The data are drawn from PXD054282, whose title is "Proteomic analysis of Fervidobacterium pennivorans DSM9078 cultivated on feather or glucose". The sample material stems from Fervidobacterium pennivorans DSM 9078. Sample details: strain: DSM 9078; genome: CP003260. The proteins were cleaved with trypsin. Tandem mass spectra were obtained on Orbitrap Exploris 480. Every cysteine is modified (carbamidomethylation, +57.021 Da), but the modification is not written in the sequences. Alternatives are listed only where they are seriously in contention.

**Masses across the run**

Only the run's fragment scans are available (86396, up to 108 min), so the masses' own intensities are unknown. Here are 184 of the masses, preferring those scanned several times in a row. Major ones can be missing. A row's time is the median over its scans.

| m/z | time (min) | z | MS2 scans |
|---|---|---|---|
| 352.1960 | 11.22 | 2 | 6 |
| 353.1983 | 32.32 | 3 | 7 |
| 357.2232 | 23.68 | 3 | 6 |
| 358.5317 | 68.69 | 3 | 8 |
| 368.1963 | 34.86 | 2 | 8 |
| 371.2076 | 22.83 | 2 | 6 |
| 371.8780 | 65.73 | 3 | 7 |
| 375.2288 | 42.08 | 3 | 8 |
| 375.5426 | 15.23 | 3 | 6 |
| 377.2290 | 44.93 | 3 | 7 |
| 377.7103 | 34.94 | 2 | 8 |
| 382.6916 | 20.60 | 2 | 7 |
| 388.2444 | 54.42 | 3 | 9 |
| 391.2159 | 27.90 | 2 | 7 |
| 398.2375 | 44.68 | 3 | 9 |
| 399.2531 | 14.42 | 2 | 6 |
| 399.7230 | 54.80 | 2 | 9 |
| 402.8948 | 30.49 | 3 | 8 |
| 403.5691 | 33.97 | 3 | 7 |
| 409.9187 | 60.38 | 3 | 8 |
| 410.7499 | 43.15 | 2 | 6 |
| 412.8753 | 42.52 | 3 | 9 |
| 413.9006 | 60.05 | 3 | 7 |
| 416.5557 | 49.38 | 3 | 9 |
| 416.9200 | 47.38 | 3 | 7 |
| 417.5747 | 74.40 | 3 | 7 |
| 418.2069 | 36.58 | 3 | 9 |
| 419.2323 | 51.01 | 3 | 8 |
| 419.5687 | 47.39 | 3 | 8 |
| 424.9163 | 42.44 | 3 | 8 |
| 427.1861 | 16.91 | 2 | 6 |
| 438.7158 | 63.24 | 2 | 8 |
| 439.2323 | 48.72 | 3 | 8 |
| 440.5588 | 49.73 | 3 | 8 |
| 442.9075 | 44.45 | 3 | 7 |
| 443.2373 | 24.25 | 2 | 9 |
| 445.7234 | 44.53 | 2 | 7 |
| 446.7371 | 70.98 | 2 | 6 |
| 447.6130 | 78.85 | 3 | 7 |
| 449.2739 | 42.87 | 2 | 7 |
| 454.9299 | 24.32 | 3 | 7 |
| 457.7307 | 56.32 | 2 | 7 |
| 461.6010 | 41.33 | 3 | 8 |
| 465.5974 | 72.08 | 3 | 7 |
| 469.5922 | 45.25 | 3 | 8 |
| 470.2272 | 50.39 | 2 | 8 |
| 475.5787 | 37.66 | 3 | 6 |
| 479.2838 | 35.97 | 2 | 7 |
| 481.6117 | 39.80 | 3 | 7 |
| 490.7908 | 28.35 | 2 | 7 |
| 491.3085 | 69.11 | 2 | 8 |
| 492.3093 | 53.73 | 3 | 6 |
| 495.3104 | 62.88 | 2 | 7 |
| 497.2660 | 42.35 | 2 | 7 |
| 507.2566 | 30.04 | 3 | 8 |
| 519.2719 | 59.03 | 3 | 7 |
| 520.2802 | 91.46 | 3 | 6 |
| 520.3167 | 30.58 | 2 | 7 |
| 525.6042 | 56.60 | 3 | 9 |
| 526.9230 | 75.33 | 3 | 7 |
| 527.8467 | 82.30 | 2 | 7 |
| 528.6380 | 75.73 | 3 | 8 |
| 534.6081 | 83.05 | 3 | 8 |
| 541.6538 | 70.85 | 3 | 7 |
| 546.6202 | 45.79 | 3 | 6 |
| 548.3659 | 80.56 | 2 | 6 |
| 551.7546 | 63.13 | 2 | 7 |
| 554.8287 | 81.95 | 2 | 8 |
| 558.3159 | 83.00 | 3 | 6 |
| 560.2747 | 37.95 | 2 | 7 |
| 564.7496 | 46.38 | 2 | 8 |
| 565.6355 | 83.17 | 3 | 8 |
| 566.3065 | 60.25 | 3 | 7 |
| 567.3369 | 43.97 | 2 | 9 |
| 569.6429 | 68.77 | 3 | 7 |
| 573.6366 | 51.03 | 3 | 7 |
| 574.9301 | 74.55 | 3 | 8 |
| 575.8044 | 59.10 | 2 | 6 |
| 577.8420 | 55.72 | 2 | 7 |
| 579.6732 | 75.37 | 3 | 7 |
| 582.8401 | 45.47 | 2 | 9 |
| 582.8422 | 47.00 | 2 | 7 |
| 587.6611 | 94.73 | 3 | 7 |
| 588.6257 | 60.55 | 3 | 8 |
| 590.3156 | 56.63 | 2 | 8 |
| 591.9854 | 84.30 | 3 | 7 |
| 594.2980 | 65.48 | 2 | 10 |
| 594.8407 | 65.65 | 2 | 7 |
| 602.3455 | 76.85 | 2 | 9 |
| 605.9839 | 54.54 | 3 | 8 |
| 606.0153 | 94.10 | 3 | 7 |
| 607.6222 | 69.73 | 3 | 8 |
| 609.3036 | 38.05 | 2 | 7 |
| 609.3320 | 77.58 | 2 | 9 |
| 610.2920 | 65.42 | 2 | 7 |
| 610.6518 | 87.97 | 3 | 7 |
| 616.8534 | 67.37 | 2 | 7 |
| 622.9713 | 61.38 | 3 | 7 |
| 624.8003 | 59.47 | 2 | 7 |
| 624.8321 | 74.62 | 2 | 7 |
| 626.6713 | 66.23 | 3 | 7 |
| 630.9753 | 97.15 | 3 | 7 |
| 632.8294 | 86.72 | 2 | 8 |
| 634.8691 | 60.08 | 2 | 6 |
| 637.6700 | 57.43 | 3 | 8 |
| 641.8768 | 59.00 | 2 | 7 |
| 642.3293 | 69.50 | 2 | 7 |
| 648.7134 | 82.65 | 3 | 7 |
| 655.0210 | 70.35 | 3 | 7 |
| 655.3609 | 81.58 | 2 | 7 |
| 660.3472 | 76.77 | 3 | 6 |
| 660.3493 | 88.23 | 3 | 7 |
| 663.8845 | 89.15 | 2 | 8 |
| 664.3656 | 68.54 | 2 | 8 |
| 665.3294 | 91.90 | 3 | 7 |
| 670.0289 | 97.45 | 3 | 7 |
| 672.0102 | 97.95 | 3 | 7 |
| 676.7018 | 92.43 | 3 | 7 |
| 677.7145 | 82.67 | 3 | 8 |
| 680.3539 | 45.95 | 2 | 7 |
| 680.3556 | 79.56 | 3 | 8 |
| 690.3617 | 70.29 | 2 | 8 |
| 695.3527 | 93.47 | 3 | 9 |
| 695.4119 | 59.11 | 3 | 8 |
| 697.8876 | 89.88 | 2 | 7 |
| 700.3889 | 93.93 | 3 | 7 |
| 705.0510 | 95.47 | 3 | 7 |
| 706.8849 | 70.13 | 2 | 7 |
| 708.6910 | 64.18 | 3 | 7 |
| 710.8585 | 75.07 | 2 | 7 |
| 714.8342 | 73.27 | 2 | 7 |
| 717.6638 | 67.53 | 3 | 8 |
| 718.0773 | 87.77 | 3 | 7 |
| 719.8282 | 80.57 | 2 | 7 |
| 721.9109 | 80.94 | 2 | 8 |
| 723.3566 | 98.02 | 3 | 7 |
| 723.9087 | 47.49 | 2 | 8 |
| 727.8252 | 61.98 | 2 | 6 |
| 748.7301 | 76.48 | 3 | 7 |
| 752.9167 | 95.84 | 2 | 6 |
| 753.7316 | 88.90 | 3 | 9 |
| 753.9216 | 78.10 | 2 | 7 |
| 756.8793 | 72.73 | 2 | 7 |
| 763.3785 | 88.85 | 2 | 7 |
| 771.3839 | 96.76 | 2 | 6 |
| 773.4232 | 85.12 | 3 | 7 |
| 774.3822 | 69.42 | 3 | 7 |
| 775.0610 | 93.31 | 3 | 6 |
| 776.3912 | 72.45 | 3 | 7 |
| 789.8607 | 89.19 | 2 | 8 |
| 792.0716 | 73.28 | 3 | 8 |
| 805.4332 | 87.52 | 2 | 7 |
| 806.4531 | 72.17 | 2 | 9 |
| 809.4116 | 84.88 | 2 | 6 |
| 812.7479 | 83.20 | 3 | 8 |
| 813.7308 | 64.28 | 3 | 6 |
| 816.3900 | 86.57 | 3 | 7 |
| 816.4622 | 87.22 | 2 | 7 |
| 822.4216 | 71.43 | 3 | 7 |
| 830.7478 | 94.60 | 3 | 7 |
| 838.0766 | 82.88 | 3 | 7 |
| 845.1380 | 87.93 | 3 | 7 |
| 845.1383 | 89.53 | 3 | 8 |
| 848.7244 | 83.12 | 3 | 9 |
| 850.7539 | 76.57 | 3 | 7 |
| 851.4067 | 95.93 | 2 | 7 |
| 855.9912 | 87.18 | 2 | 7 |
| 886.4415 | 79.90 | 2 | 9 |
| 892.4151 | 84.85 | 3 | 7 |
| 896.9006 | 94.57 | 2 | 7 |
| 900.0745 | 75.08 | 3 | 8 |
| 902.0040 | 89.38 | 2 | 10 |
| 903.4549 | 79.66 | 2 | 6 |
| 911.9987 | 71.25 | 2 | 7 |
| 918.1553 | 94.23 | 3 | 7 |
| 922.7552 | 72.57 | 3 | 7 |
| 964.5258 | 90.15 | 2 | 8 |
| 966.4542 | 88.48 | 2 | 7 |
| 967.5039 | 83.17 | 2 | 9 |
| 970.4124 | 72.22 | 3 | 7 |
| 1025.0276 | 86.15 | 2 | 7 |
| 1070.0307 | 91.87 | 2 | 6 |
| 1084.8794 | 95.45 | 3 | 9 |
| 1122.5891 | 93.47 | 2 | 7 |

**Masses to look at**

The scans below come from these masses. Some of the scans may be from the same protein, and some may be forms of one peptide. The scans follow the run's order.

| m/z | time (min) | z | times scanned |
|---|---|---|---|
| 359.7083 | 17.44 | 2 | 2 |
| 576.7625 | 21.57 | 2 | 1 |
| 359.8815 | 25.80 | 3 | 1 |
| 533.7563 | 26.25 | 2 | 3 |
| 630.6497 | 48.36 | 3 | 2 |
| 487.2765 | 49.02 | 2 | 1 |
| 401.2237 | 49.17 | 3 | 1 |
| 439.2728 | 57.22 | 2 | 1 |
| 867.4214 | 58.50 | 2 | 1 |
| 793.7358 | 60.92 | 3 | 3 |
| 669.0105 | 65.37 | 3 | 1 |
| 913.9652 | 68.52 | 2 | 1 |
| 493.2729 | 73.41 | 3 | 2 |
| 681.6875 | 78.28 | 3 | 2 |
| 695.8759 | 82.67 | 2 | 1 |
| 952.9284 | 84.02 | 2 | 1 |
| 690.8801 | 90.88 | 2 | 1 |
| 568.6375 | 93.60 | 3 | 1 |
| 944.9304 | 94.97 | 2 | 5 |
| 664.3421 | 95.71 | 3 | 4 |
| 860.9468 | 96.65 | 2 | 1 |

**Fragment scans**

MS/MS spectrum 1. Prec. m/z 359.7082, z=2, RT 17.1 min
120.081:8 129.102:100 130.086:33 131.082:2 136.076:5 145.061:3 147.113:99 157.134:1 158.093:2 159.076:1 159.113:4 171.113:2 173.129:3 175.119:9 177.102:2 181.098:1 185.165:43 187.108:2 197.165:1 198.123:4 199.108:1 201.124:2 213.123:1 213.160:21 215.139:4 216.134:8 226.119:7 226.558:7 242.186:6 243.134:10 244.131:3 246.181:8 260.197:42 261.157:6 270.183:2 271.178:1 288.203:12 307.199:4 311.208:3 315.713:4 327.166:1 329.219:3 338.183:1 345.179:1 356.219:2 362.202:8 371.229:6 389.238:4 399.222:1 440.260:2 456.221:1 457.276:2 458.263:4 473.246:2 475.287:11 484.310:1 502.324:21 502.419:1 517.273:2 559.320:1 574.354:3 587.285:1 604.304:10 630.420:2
Match: GSVLTNK
Confidence in the match: fairly high
Could also be: n/a
Source protein: Serine hydroxymethyltransferase (glyA, H9UAC1)
Fragment matches: 147.113 is y_1 | 261.157 is y_2 | 362.202 is y_3 | 475.287 is y_4 | 574.354 is y_5 | 145.061 is b_2 | 244.131 is b_3 | 458.263 is b_5 | 129.102 is y_1-18 | 130.086 is y_1-17 | 345.179 is y_3-17 | 457.276 is y_4-18 | 226.119 is b_3-18 | 216.134 is a_3

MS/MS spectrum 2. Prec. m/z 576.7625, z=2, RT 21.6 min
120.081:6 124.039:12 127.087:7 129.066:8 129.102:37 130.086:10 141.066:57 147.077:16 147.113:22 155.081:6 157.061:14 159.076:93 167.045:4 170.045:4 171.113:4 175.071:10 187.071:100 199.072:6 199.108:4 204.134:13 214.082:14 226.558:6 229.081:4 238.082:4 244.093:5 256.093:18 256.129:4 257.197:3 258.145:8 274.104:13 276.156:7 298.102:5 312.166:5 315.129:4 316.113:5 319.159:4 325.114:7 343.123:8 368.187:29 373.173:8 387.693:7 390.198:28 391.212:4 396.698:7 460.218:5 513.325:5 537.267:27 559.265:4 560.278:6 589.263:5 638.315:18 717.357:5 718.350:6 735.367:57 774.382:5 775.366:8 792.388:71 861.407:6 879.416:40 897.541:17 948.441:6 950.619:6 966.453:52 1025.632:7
Match: GESSGPTFNEK
Confidence in the match: high
Could also be: n/a
Source protein: Uncharacterized protein (Ferpe_0990, H9UC56)
Fragment matches: 147.113 is y_1 | 276.156 is y_2 | 390.198 is y_3 | 537.267 is y_4 | 638.315 is y_5 | 735.367 is y_6 | 368.187 is y_6^2+ | 792.388 is y_7 | 396.698 is y_7^2+ | 879.416 is y_8 | 966.453 is y_9 | 187.071 is b_2 | 274.104 is b_3 | 129.102 is y_1-18 | 130.086 is y_1-17 | 258.145 is y_2-18 | 373.173 is y_3-17 | 717.357 is y_6-18 | 774.382 is y_7-18 | 775.366 is y_7-17 | 387.693 is y_7-18^2+ | 861.407 is y_8-18 | 948.441 is y_9-18 | 256.093 is b_3-18 | 343.123 is b_4-18 | 159.076 is a_2 | 127.087 is GP-28 internal | 147.077 is SS-28 internal | 155.081 is GP internal | 157.061 is SS-18 internal | 171.113 is PT-28 internal | 175.071 is SS internal | 199.108 is PT internal | 244.093 is NE internal | 256.129 is GPT internal | 460.218 is PTFN internal | 589.263 is PTFNE internal | 120.081 is imm F

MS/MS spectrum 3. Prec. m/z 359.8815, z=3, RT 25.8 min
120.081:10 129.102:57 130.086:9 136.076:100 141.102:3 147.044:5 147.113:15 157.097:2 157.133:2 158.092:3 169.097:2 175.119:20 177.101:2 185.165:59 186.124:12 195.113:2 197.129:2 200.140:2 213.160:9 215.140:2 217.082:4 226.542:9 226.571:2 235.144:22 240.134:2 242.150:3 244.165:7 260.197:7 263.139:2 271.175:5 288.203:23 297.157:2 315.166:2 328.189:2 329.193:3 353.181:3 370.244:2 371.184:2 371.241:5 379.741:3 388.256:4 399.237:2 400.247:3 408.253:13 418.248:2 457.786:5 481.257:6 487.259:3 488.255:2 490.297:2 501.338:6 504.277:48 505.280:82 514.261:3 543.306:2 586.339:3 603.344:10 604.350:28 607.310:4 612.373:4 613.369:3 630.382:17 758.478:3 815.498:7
Match: YVGKEIQLK
Confidence in the match: high
Could also be: n/a
Source protein: Uncharacterized protein (Ferpe_1996, H9UEV1)
Fragment matches: 147.113 is y_1 | 260.197 is y_2 | 388.256 is y_3 | 501.338 is y_4 | 630.382 is y_5 | 758.478 is y_6 | 379.741 is y_6^2+ | 815.498 is y_7 | 408.253 is y_7^2+ | 457.786 is y_8^2+ | 263.139 is b_2 | 129.102 is y_1-18 | 130.086 is y_1-17 | 370.244 is y_3-18 | 612.373 is y_5-18 | 235.144 is a_2 | 297.157 is GKE-18 internal | 315.166 is GKE internal | 136.076 is imm Y

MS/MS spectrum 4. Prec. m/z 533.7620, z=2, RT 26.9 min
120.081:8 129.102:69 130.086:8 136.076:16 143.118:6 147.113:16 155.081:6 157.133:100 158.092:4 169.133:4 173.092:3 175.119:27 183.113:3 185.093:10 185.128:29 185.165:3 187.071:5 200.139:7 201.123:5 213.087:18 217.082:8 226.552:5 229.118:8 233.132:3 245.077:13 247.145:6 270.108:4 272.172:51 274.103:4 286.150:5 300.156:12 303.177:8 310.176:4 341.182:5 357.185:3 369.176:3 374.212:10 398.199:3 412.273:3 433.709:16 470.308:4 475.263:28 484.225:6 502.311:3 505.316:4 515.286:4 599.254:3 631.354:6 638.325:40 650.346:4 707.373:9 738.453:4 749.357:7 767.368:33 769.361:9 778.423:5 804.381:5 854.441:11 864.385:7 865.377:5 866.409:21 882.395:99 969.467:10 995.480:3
Match: ALDEYTAQR
Confidence in the match: high
Could also be: n/a
Source protein: Uncharacterized protein (Ferpe_0990, H9UC56)
Fragment matches: 175.119 is y_1 | 303.177 is y_2 | 374.212 is y_3 | 475.263 is y_4 | 638.325 is y_5 | 767.368 is y_6 | 882.395 is y_7 | 995.480 is y_8 | 185.128 is b_2 | 300.156 is b_3 | 158.092 is y_1-17 | 286.150 is y_2-17 | 357.185 is y_3-17 | 749.357 is y_6-18 | 864.385 is y_7-18 | 157.133 is a_2 | 155.081 is TA-18 internal | 173.092 is TA internal | 201.123 is LD-28 internal | 217.082 is DE-28 internal | 229.118 is LD internal | 245.077 is DE internal | 136.076 is imm Y

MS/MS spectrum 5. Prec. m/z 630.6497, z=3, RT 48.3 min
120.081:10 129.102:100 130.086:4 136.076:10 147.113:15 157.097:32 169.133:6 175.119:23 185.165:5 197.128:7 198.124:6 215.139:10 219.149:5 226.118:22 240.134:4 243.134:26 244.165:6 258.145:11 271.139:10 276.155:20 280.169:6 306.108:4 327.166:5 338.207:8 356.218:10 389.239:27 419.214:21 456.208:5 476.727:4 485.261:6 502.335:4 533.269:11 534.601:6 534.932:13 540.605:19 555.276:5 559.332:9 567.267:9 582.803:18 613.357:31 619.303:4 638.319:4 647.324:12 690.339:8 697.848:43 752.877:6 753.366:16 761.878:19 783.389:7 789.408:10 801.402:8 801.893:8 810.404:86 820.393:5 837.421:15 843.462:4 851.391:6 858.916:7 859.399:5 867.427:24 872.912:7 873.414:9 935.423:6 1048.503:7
Match: GVNPQTEVIDYDEVRR
Confidence in the match: high
Could also be: n/a
Source protein: Serine hydroxymethyltransferase (glyA, H9UAC1)
Fragment matches: 175.119 is y_1 | 559.332 is y_4 | 280.169 is y_4^2+ | 837.421 is y_6 | 419.214 is y_6^2+ | 476.727 is y_7^2+ | 533.269 is y_8^2+ | 582.803 is y_9^2+ | 647.324 is y_10^2+ | 697.848 is y_11^2+ | 761.878 is y_12^2+ | 810.404 is y_13^2+ | 540.605 is y_13^3+ | 867.427 is y_14^2+ | 157.097 is b_2 | 271.139 is b_3 | 820.393 is y_6-17 | 935.423 is y_7-17 | 1048.503 is y_8-17 | 638.319 is y_10-18^2+ | 752.877 is y_12-18^2+ | 753.366 is y_12-17^2+ | 801.402 is y_13-18^2+ | 801.893 is y_13-17^2+ | 858.916 is y_14-17^2+ | 129.102 is a_2 | 198.124 is PQ-28 internal | 226.118 is PQ internal | 327.166 is PQT internal | 456.208 is PQTE internal | 555.276 is PQTEV internal | 136.076 is imm Y

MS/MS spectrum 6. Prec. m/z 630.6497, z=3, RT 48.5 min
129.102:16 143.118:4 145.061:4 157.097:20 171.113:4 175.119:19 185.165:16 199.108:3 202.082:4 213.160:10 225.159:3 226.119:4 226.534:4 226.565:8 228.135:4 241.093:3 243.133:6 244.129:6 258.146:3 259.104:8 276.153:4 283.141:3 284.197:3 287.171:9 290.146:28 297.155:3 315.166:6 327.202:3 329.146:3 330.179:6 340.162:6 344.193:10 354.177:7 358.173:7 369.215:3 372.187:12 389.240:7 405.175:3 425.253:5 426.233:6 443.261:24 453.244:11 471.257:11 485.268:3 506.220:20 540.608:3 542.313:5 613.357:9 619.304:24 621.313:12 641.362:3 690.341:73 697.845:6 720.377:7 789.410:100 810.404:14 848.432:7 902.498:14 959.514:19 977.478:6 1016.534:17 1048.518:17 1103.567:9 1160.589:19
The same precursor as scan 5 and at about the same time. Recurring here: that scan's b_2, y_1, y_11^2+, y_13^2+ and y_13^3+.
Match: GVNPQTEVIDYDEVRR
Confidence in the match: medium
Could also be: n/a
Source protein: Serine hydroxymethyltransferase (glyA, H9UAC1), if the peptide is right
Fragment matches: 175.119 is y_1 | 697.845 is y_11^2+ | 810.404 is y_13^2+ | 540.608 is y_13^3+ | 157.097 is b_2 | 542.313 is y_4-17 | 1048.518 is y_8-17 | 129.102 is a_2

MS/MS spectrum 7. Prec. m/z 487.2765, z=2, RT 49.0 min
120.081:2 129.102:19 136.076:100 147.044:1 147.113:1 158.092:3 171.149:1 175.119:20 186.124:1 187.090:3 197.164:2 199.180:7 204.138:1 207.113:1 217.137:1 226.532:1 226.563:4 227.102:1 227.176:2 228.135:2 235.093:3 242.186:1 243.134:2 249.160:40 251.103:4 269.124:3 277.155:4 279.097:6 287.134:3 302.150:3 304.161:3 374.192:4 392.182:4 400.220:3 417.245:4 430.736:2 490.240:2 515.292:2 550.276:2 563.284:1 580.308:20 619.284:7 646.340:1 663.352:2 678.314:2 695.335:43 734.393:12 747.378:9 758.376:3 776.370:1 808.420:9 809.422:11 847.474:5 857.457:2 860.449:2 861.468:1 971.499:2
Match: LLKEWER
Confidence in the match: high
Could also be: n/a
Source protein: Serine hydroxymethyltransferase (glyA, H9UAC1)
Fragment matches: 175.119 is y_1 | 304.161 is y_2 | 490.240 is y_3 | 619.284 is y_4 | 747.378 is y_5 | 374.192 is y_5^2+ | 430.736 is y_6^2+ | 227.176 is b_2 | 400.220 is b_6^2+ | 158.092 is y_1-17 | 287.134 is y_2-17 | 199.180 is a_2

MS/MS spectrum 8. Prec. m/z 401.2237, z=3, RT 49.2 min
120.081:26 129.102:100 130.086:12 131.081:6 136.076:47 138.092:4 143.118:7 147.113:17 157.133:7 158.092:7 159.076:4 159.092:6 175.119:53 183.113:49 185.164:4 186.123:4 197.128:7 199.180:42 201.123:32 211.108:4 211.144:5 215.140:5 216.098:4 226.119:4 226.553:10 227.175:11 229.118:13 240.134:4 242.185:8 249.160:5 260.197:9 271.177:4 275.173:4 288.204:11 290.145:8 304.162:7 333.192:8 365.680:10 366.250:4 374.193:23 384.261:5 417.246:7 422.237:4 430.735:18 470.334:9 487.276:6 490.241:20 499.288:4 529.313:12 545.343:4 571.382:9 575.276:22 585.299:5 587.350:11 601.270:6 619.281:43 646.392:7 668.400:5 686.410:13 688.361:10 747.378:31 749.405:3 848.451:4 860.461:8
Relative to scan 7, this peptide measures about 228.11 Da heavier. Shared peaks include scan 7's y_1, y_2, y_3, y_4, y_5, y_5^2+ and y_6^2+.
Match: EVLLKEWER
Confidence in the match: high
Could also be: n/a
Source protein: Serine hydroxymethyltransferase (glyA, H9UAC1)
Fragment matches: 175.119 is y_1 | 304.162 is y_2 | 490.241 is y_3 | 619.281 is y_4 | 747.378 is y_5 | 374.193 is y_5^2+ | 860.461 is y_6 | 430.735 is y_6^2+ | 487.276 is y_7^2+ | 229.118 is b_2 | 158.092 is y_1-17 | 601.270 is y_4-18 | 365.680 is y_5-17^2+ | 211.108 is b_2-18 | 201.123 is a_2 | 159.092 is imm W

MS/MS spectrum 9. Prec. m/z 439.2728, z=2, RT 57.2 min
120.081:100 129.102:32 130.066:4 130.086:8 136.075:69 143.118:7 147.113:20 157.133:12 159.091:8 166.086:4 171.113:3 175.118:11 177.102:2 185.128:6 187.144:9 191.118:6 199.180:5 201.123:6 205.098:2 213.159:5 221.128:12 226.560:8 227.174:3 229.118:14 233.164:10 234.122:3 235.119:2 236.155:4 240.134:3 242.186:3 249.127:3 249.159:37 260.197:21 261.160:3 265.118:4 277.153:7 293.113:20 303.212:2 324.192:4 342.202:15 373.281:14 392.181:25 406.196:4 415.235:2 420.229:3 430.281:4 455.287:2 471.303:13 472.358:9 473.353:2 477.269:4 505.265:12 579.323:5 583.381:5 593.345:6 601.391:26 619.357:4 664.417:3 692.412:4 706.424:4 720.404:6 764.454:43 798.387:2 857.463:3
Match: IYEVLLK
Confidence in the match: high
Could also be: n/a
Source protein: Serine hydroxymethyltransferase (glyA, H9UAC1)
Fragment matches: 147.113 is y_1 | 260.197 is y_2 | 373.281 is y_3 | 601.391 is y_5 | 764.454 is y_6 | 277.153 is b_2 | 406.196 is b_3 | 505.265 is b_4 | 129.102 is y_1-18 | 130.086 is y_1-17 | 242.186 is y_2-18 | 583.381 is y_5-18 | 249.159 is a_2 | 477.269 is a_4 | 324.192 is EVL-18 internal | 342.202 is EVL internal | 392.181 is YEV internal | 455.287 is EVLL internal | 136.075 is imm Y

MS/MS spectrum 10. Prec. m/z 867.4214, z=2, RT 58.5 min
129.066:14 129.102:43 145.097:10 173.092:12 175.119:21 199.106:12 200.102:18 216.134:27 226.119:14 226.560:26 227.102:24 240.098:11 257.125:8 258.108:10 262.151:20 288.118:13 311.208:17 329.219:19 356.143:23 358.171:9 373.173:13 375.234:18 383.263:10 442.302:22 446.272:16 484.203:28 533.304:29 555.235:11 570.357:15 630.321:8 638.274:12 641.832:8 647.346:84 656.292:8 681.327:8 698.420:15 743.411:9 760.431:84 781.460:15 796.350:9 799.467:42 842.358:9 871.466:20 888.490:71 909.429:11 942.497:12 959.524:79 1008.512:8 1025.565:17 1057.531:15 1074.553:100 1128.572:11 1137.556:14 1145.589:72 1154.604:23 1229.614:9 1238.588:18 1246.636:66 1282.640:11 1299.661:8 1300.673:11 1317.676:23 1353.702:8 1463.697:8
Match: GVNPQTEVIDYDEVR
Confidence in the match: fairly high
Could also be: n/a
Source protein: Serine hydroxymethyltransferase (glyA, H9UAC1)
Fragment matches: 175.119 is y_1 | 681.327 is y_5 | 796.350 is y_6 | 909.429 is y_7 | 1008.512 is y_8 | 1137.556 is y_9 | 1238.588 is y_10 | 1463.697 is y_12 | 129.102 is a_2

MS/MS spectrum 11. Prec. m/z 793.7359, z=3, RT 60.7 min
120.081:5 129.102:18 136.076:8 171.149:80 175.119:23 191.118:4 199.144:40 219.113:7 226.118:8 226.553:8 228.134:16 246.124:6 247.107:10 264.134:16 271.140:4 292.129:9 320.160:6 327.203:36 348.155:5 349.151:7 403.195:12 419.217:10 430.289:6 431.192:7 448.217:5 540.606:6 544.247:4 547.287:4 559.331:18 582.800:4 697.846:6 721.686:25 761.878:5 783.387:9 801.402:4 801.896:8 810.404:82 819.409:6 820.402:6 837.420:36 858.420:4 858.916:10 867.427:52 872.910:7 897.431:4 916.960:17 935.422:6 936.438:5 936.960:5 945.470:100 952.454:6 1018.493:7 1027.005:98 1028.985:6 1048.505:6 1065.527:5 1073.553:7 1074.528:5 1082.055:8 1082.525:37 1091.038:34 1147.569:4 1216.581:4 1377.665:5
Compared with scan 5, the neutral mass is about 489.26 Da heavier. The peaks in common include scan 5's y_4, y_6, y_6^2+, y_9^2+, y_11^2+, y_12^2+, y_13^2+ and y_14^2+.
Match: VVQYGVNPQTEVIDYDEVRR
Confidence in the match: high
Could also be: n/a
Source protein: Serine hydroxymethyltransferase (glyA, H9UAC1)
Fragment matches: 175.119 is y_1 | 430.289 is y_3 | 559.331 is y_4 | 837.420 is y_6 | 419.217 is y_6^2+ | 952.454 is y_7 | 1065.527 is y_8 | 582.800 is y_9^2+ | 697.846 is y_11^2+ | 761.878 is y_12^2+ | 810.404 is y_13^2+ | 867.427 is y_14^2+ | 916.960 is y_15^2+ | 945.470 is y_16^2+ | 1027.005 is y_17^2+ | 1091.038 is y_18^2+ | 199.144 is b_2 | 327.203 is b_3 | 547.287 is b_5 | 819.409 is y_6-18 | 820.402 is y_6-17 | 935.422 is y_7-17 | 1048.505 is y_8-17 | 1147.569 is y_9-17 | 1377.665 is y_11-17 | 801.402 is y_13-18^2+ | 801.896 is y_13-17^2+ | 858.420 is y_14-18^2+ | 858.916 is y_14-17^2+ | 936.960 is y_16-17^2+ | 1018.493 is y_17-17^2+ | 1082.525 is y_18-17^2+ | 171.149 is a_2 | 226.118 is PQ internal | 228.134 is VQ internal | 264.134 is QY-28 internal | 271.140 is GVN internal | 292.129 is QY internal | 320.160 is YGV internal | 349.151 is QYG internal | 448.217 is VQYG internal | 136.076 is imm Y

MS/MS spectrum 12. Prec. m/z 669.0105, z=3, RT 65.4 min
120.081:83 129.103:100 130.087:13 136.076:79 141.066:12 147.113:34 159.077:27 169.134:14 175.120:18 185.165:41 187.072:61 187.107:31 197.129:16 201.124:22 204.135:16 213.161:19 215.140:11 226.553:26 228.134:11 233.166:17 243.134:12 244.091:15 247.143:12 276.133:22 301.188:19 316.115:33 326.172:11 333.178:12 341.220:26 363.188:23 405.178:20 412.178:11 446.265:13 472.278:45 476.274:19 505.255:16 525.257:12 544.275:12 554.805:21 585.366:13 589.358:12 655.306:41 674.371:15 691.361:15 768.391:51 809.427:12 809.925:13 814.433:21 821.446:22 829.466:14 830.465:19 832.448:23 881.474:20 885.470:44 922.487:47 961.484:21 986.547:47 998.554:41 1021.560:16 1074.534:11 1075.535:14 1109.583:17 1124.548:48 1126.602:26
Match: KDPDAQLIYENEILSEK
Confidence in the match: high
Could also be: n/a
Source protein: Uncharacterized protein (Ferpe_0990, H9UC56)
Fragment matches: 147.113 is y_1 | 363.188 is y_3 | 476.274 is y_4 | 589.358 is y_5 | 832.448 is y_7 | 961.484 is y_8 | 1124.548 is y_9 | 655.306 is b_6 | 768.391 is b_7 | 881.474 is b_8 | 129.103 is y_1-18 | 130.087 is y_1-17 | 814.433 is y_7-18 | 136.076 is imm Y
Another precursor seems to contribute: IVQLANDLPEVK, charge 2, m/z 669.89; its peaks: 213.161 is b_2 | 341.220 is b_3 | 472.278 is y_4 | 585.366 is y_5 | 885.470 is y_8 | 998.554 is y_9

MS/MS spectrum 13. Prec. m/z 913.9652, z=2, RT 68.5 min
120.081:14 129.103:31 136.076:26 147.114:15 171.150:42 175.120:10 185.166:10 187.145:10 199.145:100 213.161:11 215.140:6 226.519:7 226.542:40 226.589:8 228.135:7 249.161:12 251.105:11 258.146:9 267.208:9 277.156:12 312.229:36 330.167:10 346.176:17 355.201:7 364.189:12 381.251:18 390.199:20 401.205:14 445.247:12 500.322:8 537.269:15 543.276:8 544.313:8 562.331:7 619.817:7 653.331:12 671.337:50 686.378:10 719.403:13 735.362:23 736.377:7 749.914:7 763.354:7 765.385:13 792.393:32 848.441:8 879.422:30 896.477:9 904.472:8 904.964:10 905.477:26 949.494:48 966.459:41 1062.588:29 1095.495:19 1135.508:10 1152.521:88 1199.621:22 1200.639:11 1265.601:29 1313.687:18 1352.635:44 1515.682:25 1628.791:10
Relative to scan 2, the neutral mass is about 674.41 Da heavier. The peaks in common include scan 2's y_1, y_3, y_4, y_6, y_7, y_8 and y_9.
Match: VVIYSLGESSGPTFNEK
Confidence in the match: high
Could also be: n/a
Source protein: Uncharacterized protein (Ferpe_0990, H9UC56)
Fragment matches: 147.114 is y_1 | 390.199 is y_3 | 537.269 is y_4 | 735.362 is y_6 | 792.393 is y_7 | 879.422 is y_8 | 966.459 is y_9 | 1095.495 is y_10 | 1152.521 is y_11 | 1265.601 is y_12 | 1352.635 is y_13 | 1515.682 is y_14 | 1628.791 is y_15 | 199.145 is b_2 | 312.229 is b_3 | 562.331 is b_5 | 129.103 is y_1-18 | 258.146 is y_2-18 | 1135.508 is y_11-17 | 544.313 is b_5-18 | 171.150 is a_2 | 904.964 is parent-18^2+ | 185.166 is VI-28 internal | 213.161 is VI internal | 249.161 is IY-28 internal | 251.105 is YS internal | 277.156 is IY internal | 346.176 is PTF internal | 364.189 is IYS internal | 120.081 is imm F | 136.076 is imm Y

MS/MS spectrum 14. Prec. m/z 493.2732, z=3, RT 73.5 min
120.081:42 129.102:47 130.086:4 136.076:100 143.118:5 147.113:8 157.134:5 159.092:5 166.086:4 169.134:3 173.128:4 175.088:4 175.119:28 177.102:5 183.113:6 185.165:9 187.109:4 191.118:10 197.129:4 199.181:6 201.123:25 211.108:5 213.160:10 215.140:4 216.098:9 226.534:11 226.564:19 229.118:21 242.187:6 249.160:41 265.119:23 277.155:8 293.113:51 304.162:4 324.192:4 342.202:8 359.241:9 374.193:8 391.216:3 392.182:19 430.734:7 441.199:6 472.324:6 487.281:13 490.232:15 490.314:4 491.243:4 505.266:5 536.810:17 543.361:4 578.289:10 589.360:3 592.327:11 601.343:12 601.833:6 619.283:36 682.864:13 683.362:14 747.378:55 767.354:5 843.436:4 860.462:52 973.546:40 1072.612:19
Against scan 8, the neutral mass is about 276.15 Da heavier. Recurring here: that scan's y_1, y_2, y_4, y_5, y_5^2+, y_6, y_6^2+ and y_7^2+. Shifted by that mass: scan 8's b_2 to 505.266 (b_4 here).
Match: IYEVLLKEWER
Confidence in the match: high
Could also be: n/a
Source protein: Serine hydroxymethyltransferase (glyA, H9UAC1)
Fragment matches: 175.119 is y_1 | 304.162 is y_2 | 619.283 is y_4 | 747.378 is y_5 | 374.193 is y_5^2+ | 860.462 is y_6 | 430.734 is y_6^2+ | 973.546 is y_7 | 487.281 is y_7^2+ | 1072.612 is y_8 | 536.810 is y_8^2+ | 682.864 is y_10^2+ | 277.155 is b_2 | 505.266 is b_4 | 843.436 is y_6-17 | 592.327 is y_9-18^2+ | 249.160 is a_2 | 185.165 is VL-28 internal | 201.123 is EV-28 internal | 211.108 is EV-18 internal | 213.160 is VL internal | 229.118 is EV internal | 242.187 is LK internal | 265.119 is YE-28 internal | 293.113 is YE internal | 324.192 is EVL-18 internal | 342.202 is EVL internal | 392.182 is YEV internal | 136.076 is imm Y | 159.092 is imm W | 683.362 is y_10^2+ 13C

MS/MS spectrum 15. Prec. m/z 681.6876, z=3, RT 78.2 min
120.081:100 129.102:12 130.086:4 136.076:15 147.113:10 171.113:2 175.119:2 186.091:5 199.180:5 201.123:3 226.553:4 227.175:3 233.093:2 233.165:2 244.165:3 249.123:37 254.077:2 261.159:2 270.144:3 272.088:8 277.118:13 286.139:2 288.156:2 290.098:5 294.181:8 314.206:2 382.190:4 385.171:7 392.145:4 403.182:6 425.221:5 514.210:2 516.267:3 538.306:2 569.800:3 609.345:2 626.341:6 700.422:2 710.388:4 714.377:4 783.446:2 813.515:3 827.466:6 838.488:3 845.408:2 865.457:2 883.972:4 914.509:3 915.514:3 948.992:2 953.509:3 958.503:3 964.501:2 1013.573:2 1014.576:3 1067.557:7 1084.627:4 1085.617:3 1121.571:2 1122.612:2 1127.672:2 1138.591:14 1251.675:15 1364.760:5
Match: FEDSSLILANDKTAIMFK
Confidence in the match: high
Could also be: n/a
Source protein: Uncharacterized protein (Ferpe_1996, H9UEV1)
Fragment matches: 147.113 is y_1 | 294.181 is y_2 | 425.221 is y_3 | 538.306 is y_4 | 609.345 is y_5 | 710.388 is y_6 | 838.488 is y_7 | 953.509 is y_8 | 1067.557 is y_9 | 1138.591 is y_10 | 569.800 is y_10^2+ | 1251.675 is y_11 | 626.341 is y_11^2+ | 1364.760 is y_12 | 883.972 is y_16^2+ | 277.118 is b_2 | 392.145 is b_3 | 129.102 is y_1-18 | 130.086 is y_1-17 | 1121.571 is y_10-17 | 249.123 is a_2 | 199.180 is LI-28 internal | 201.123 is SL internal | 227.175 is LI internal | 270.144 is SSL-18 internal | 272.088 is DSS-18 internal | 288.156 is SSL internal | 290.098 is DSS internal | 314.206 is SLI internal | 403.182 is DSSL internal | 120.081 is imm F

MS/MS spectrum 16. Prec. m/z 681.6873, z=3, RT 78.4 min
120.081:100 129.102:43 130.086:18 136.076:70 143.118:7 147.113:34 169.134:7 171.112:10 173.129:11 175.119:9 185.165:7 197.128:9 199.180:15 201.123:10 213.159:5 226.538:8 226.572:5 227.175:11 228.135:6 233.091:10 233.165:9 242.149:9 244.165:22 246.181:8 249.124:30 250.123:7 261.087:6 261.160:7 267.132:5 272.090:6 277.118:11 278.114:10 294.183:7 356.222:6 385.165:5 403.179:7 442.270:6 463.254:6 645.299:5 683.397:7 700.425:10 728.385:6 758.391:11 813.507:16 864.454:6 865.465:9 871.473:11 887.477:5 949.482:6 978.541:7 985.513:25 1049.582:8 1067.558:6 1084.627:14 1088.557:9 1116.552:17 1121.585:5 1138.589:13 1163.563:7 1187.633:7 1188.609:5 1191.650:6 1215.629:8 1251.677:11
The same precursor as scan 15 and at about the same time. Shared peaks include scan 15's b_2, y_1, y_2, y_9, y_10 and y_11.
Match: FEDSSLILANDKTAIMFK
Confidence in the match: fairly high
Could also be: n/a
Source protein: Uncharacterized protein (Ferpe_1996, H9UEV1)
Fragment matches: 147.113 is y_1 | 294.183 is y_2 | 1067.558 is y_9 | 1138.589 is y_10 | 1251.677 is y_11 | 277.118 is b_2 | 129.102 is y_1-18 | 130.086 is y_1-17 | 249.124 is a_2 | 120.081 is imm F

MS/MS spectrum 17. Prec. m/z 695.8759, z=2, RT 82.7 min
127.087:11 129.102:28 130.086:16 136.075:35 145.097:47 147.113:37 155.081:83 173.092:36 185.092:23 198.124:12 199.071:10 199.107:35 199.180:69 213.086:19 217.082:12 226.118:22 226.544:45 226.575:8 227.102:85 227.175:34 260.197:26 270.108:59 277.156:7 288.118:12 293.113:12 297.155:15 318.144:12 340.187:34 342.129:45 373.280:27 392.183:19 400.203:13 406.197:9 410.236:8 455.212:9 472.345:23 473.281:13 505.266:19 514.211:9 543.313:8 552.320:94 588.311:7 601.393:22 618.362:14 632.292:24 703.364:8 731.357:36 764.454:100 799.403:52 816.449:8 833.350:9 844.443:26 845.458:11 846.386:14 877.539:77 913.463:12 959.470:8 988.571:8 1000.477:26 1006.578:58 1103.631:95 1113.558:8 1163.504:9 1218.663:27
Compared with scan 9, this peptide measures about 513.21 Da heavier. Recurring here: scan 9's y_1, y_2, y_3, y_5 and y_6.
Match: ATDPEIYEVLLK
Confidence in the match: high
Could also be: n/a
Source protein: Serine hydroxymethyltransferase (glyA, H9UAC1)
Fragment matches: 147.113 is y_1 | 260.197 is y_2 | 373.280 is y_3 | 472.345 is y_4 | 601.393 is y_5 | 764.454 is y_6 | 877.539 is y_7 | 1006.578 is y_8 | 1103.631 is y_9 | 552.320 is y_9^2+ | 1218.663 is y_10 | 173.092 is b_2 | 288.118 is b_3 | 514.211 is b_5 | 129.102 is y_1-18 | 130.086 is y_1-17 | 988.571 is y_8-18 | 543.313 is y_9-18^2+ | 155.081 is b_2-18 | 270.108 is b_3-18 | 145.097 is a_2 | 185.092 is DP-28 internal | 199.071 is TD-18 internal | 199.107 is PE-28 internal | 213.086 is DP internal | 217.082 is TD internal | 227.102 is PE internal | 277.156 is IY internal | 293.113 is YE internal | 340.187 is PEI internal | 342.129 is DPE internal | 392.183 is YEV internal | 406.197 is EIY internal | 455.212 is DPEI internal | 505.266 is IYEV internal | 632.292 is PEIYE internal | 731.357 is PEIYEV internal | 136.075 is imm Y
Another precursor seems to contribute: LIATYLPQALSNPNDLNAR, charge 3, m/z 695.37; its peaks: 227.175 is b_2 | 473.281 is y_4 | 588.311 is y_5 | 799.403 is y_7 | 1000.477 is y_9 | 1113.558 is y_10

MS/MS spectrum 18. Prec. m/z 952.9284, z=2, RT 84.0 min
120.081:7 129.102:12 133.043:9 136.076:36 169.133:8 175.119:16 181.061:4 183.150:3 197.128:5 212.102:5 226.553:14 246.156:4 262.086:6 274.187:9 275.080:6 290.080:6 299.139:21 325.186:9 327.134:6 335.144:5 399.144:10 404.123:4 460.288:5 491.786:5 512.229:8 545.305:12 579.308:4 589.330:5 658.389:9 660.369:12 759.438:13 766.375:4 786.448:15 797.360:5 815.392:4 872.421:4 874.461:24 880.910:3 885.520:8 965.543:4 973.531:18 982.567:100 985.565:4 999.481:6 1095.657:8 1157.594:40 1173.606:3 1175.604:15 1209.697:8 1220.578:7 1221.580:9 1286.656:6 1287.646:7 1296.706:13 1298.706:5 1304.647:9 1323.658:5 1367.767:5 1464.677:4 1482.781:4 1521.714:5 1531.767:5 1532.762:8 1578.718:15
Match: YYGGCEW[+15.9949]VDVAETLAR
Confidence in the match: fairly high
Could also be: n/a
Source protein: Serine hydroxymethyltransferase (glyA, H9UAC1)
Fragment matches: 175.119 is y_1 | 246.156 is y_2 | 460.288 is y_4 | 589.330 is y_5 | 660.369 is y_6 | 759.438 is y_7 | 874.461 is y_8 | 973.531 is y_9 | 1175.604 is y_10 | 1304.647 is y_11 | 1464.677 is y_12 | 1578.718 is y_14 | 327.134 is b_2 | 1157.594 is y_10-18 | 299.139 is a_2 | 262.086 is CE-28 internal | 275.080 is GGC internal | 290.080 is CE internal | 404.123 is GGCE internal | 133.043 is imm C(cam) | 136.076 is imm Y

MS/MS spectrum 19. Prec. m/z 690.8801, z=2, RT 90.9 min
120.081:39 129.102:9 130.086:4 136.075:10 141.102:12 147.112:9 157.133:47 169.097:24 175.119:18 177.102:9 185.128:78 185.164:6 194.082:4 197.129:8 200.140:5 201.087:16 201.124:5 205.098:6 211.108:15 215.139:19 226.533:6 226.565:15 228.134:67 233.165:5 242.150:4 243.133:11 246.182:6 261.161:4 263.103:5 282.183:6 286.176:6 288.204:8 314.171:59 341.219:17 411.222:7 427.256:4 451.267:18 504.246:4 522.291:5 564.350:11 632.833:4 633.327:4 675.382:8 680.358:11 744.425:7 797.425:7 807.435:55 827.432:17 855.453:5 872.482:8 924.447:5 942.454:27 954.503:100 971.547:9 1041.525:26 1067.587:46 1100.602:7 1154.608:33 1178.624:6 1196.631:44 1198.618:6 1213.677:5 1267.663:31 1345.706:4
Match: IAELFDQLYLR
Confidence in the match: high
Could also be: n/a
Source protein: Uncharacterized protein (Ferpe_0990, H9UC56)
Fragment matches: 175.119 is y_1 | 288.204 is y_2 | 451.267 is y_3 | 564.350 is y_4 | 807.435 is y_6 | 954.503 is y_7 | 1067.587 is y_8 | 1196.631 is y_9 | 1267.663 is y_10 | 185.128 is b_2 | 314.171 is b_3 | 427.256 is b_4 | 675.382 is y_5-17 | 1178.624 is y_9-18 | 157.133 is a_2 | 286.176 is a_3 | 201.087 is AE internal | 215.139 is EL-28 internal | 233.165 is LF-28 internal | 242.150 is QL internal | 243.133 is EL internal | 261.161 is LF internal | 263.103 is FD internal | 504.246 is LFDQ internal | 120.081 is imm F | 136.075 is imm Y
Another precursor seems to contribute: VQLVDFGTFEVK, charge 2, m/z 691.37; its peaks: 147.112 is y_1 | 228.134 is b_2 | 246.182 is y_2 | 341.219 is b_3 | 522.291 is y_4 | 680.358 is y_6 | 827.432 is y_7 | 942.454 is y_8 | 1041.525 is y_9 | 1154.608 is y_10

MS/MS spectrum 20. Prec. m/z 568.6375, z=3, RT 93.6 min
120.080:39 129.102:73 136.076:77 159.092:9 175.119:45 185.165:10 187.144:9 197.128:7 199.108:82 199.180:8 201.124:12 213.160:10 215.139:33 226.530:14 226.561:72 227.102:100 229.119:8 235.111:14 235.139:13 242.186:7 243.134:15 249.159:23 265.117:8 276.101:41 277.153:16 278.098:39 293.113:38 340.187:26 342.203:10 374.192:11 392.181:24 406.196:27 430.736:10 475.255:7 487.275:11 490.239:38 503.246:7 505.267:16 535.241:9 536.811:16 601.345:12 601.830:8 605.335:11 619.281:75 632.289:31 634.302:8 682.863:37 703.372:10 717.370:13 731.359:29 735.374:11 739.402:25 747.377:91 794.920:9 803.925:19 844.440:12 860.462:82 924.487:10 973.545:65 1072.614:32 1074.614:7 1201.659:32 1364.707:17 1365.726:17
Compared with scan 14, this peptide measures about 226.09 Da heavier. Shared peaks include scan 14's y_5^2+, y_6, y_6^2+, y_7, y_7^2+, y_8, y_8^2+ and y_10^2+. Moved by the same mass: scan 14's b_2 to 503.246 (b_4 here), b_4 to 731.359 (b_6 here).
Match: PEIYEVLLKEWER
Confidence in the match: high
Could also be: n/a
Source protein: Serine hydroxymethyltransferase (glyA, H9UAC1)
Fragment matches: 175.119 is y_1 | 490.239 is y_3 | 619.281 is y_4 | 747.377 is y_5 | 374.192 is y_5^2+ | 860.462 is y_6 | 430.736 is y_6^2+ | 973.545 is y_7 | 487.275 is y_7^2+ | 1072.614 is y_8 | 536.811 is y_8^2+ | 1201.659 is y_9 | 1364.707 is y_10 | 682.863 is y_10^2+ | 739.402 is y_11^2+ | 803.925 is y_12^2+ | 227.102 is b_2 | 340.187 is b_3 | 503.246 is b_4 | 632.289 is b_5 | 731.359 is b_6 | 844.440 is b_7 | 794.920 is y_12-18^2+ | 199.108 is a_2 | 475.255 is a_4 | 185.165 is VL-28 internal | 201.124 is EV-28 internal | 213.160 is VL internal | 215.139 is EI-28 internal | 229.119 is EV internal | 242.186 is LK internal | 243.134 is EI internal | 249.159 is IY-28 internal | 265.117 is YE-28 internal | 277.153 is IY internal | 293.113 is YE internal | 342.203 is EVL internal | 392.181 is YEV internal | 406.196 is EIY internal | 505.267 is IYEV internal | 535.241 is EIYE internal | 136.076 is imm Y | 159.092 is imm W

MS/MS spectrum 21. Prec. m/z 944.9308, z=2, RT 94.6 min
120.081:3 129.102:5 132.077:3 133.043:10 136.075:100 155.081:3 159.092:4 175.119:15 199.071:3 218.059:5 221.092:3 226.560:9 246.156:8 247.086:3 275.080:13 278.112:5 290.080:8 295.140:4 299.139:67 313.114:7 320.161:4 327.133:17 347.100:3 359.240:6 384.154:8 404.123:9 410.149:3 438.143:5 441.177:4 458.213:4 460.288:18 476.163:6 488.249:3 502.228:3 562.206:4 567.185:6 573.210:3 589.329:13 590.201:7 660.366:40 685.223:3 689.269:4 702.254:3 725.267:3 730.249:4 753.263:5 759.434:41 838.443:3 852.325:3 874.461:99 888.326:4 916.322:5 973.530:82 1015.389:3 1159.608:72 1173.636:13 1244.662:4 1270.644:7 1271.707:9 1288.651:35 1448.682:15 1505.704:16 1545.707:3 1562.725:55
Relative to scan 18, the neutral mass is about 16.00 Da lighter. Shared peaks include that scan's y_1, y_2, y_4, y_5, y_6, y_7, y_8 and y_9. Shifted by that mass: that scan's y_10 to 1159.608, y_11 to 1288.651, y_12 to 1448.682, y_14 to 1562.725.
Match: YYGGCEWVDVAETLAR
Confidence in the match: high
Could also be: n/a
Source protein: Serine hydroxymethyltransferase (glyA, H9UAC1)
Fragment matches: 175.119 is y_1 | 246.156 is y_2 | 359.240 is y_3 | 460.288 is y_4 | 589.329 is y_5 | 660.366 is y_6 | 759.434 is y_7 | 874.461 is y_8 | 973.530 is y_9 | 1159.608 is y_10 | 1288.651 is y_11 | 1448.682 is y_12 | 1505.704 is y_13 | 1562.725 is y_14 | 327.133 is b_2 | 384.154 is b_3 | 441.177 is b_4 | 730.249 is b_6 | 916.322 is b_7 | 1015.389 is b_8 | 1270.644 is y_11-18 | 1545.707 is y_14-17 | 299.139 is a_2 | 702.254 is a_6 | 218.059 is GC internal | 221.092 is YG internal | 275.080 is GGC internal | 278.112 is YGG internal | 290.080 is CE internal | 347.100 is GCE internal | 404.123 is GGCE internal | 438.143 is YGGC internal | 133.043 is imm C(cam) | 136.075 is imm Y | 159.092 is imm W

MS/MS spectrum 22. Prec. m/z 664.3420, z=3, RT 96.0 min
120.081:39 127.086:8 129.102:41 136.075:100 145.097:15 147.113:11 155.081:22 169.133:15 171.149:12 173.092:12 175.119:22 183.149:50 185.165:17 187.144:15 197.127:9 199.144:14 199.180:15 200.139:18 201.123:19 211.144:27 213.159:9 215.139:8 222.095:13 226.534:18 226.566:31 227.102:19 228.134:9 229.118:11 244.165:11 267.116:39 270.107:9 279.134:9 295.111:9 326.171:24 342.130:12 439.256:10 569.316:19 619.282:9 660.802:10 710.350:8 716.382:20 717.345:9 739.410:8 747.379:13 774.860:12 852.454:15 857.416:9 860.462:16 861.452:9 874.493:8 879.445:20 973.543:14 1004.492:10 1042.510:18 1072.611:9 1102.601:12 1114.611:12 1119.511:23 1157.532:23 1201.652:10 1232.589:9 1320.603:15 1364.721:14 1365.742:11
Relative to scan 20, the neutral mass is about 287.11 Da heavier. Recurring here: that scan's y_4, y_5, y_6, y_7, y_8, y_9, y_10 and y_11^2+.
Match: ATDPEIYEVLLKEWER
Confidence in the match: high
Could also be: n/a
Source protein: Serine hydroxymethyltransferase (glyA, H9UAC1)
Fragment matches: 175.119 is y_1 | 619.282 is y_4 | 747.379 is y_5 | 860.462 is y_6 | 973.543 is y_7 | 1072.611 is y_8 | 1201.652 is y_9 | 1364.721 is y_10 | 739.410 is y_11^2+ | 852.454 is y_13^2+ | 173.092 is b_2 | 155.081 is b_2-18 | 270.107 is b_3-18 | 145.097 is a_2 | 342.130 is DPE internal | 136.075 is imm Y

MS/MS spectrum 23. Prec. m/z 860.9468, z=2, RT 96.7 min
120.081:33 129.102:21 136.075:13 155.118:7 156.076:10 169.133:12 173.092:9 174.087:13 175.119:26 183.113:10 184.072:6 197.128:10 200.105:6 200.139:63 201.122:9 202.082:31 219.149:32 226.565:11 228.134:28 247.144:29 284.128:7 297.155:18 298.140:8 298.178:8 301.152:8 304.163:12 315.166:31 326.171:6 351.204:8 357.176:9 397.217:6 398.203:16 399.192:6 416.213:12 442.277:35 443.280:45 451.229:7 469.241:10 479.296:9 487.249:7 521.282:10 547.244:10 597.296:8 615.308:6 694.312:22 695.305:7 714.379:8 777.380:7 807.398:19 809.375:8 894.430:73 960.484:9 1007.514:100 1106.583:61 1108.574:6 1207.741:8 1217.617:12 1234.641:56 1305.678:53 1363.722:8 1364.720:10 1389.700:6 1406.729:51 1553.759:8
Match: NSLTAQVISLFNEER
Confidence in the match: high
Could also be: n/a
Source protein: Uncharacterized protein (Ferpe_0990, H9UC56)
Fragment matches: 175.119 is y_1 | 304.163 is y_2 | 547.244 is y_4 | 694.312 is y_5 | 807.398 is y_6 | 894.430 is y_7 | 1007.514 is y_8 | 1106.583 is y_9 | 1234.641 is y_10 | 1305.678 is y_11 | 1406.729 is y_12 | 202.082 is b_2 | 315.166 is b_3 | 416.213 is b_4 | 487.249 is b_5 | 615.308 is b_6 | 714.379 is b_7 | 1217.617 is y_10-17 | 1389.700 is y_12-17 | 184.072 is b_2-18 | 297.155 is b_3-18 | 298.140 is b_3-17 | 398.203 is b_4-18 | 469.241 is b_5-18 | 597.296 is b_6-18 | 174.087 is a_2 | 173.092 is TA internal | 183.113 is SL-18 internal | 200.105 is AQ internal | 200.139 is QV-28 internal | 201.122 is SL internal | 228.134 is QV internal | 301.152 is TAQ internal | 120.081 is imm F

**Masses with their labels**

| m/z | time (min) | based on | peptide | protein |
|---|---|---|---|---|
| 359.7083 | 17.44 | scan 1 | GSVLTNK | glyA |
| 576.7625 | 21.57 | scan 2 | GESSGPTFNEK | Uncharacterized protein (H9UC56) |
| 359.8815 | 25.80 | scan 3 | YVGKEIQLK | Uncharacterized protein (H9UEV1) |
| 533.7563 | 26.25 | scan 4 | ALDEYTAQR | Uncharacterized protein (H9UC56) |
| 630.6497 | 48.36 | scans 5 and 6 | GVNPQTEVIDYDEVRR | glyA |
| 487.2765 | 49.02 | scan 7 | LLKEWER | glyA |
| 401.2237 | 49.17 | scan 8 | EVLLKEWER | glyA |
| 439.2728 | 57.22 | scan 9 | IYEVLLK | glyA |
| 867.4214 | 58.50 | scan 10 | GVNPQTEVIDYDEVR | glyA |
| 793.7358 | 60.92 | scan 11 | VVQYGVNPQTEVIDYDEVRR | glyA |
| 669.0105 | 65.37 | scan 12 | KDPDAQLIYENEILSEK | Uncharacterized protein (H9UC56) |
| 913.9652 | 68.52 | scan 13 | VVIYSLGESSGPTFNEK | Uncharacterized protein (H9UC56) |
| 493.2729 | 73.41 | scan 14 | IYEVLLKEWER | glyA |
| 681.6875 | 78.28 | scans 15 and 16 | FEDSSLILANDKTAIMFK | Uncharacterized protein (H9UEV1) |
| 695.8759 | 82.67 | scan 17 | ATDPEIYEVLLK | glyA |
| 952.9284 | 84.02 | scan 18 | YYGGCEW[+15.9949]VDVAETLAR | glyA |
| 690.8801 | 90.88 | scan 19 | IAELFDQLYLR | Uncharacterized protein (H9UC56) |
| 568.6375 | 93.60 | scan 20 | PEIYEVLLKEWER | glyA |
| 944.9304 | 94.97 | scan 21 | YYGGCEWVDVAETLAR | glyA |
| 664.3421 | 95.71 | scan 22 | ATDPEIYEVLLKEWER | glyA |
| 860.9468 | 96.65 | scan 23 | NSLTAQVISLFNEER | Uncharacterized protein (H9UC56) |

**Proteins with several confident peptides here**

- Scans 1, 5, 7, 8, 9, 10, 11, 14, 17, 18, 20, 21 and 22: 12 peptides of Serine hydroxymethyltransferase (glyA, H9UAC1). These scans cover residues 7-22, 45-51, 61-76 and 139-158 of its 425 residues. Scan 6 may belong here too.
- Scans 2, 4, 12, 13, 19 and 23: 6 peptides of Uncharacterized protein (Ferpe_0990, H9UC56). These scans cover residues 45-61, 70-86, 109-123, 131-141 and 205-213 of its 219 residues.
- Scans 3, 15 and 16: 2 peptides of Uncharacterized protein (Ferpe_1996, H9UEV1). These scans cover residues 74-91 and 99-107 of its 356 residues.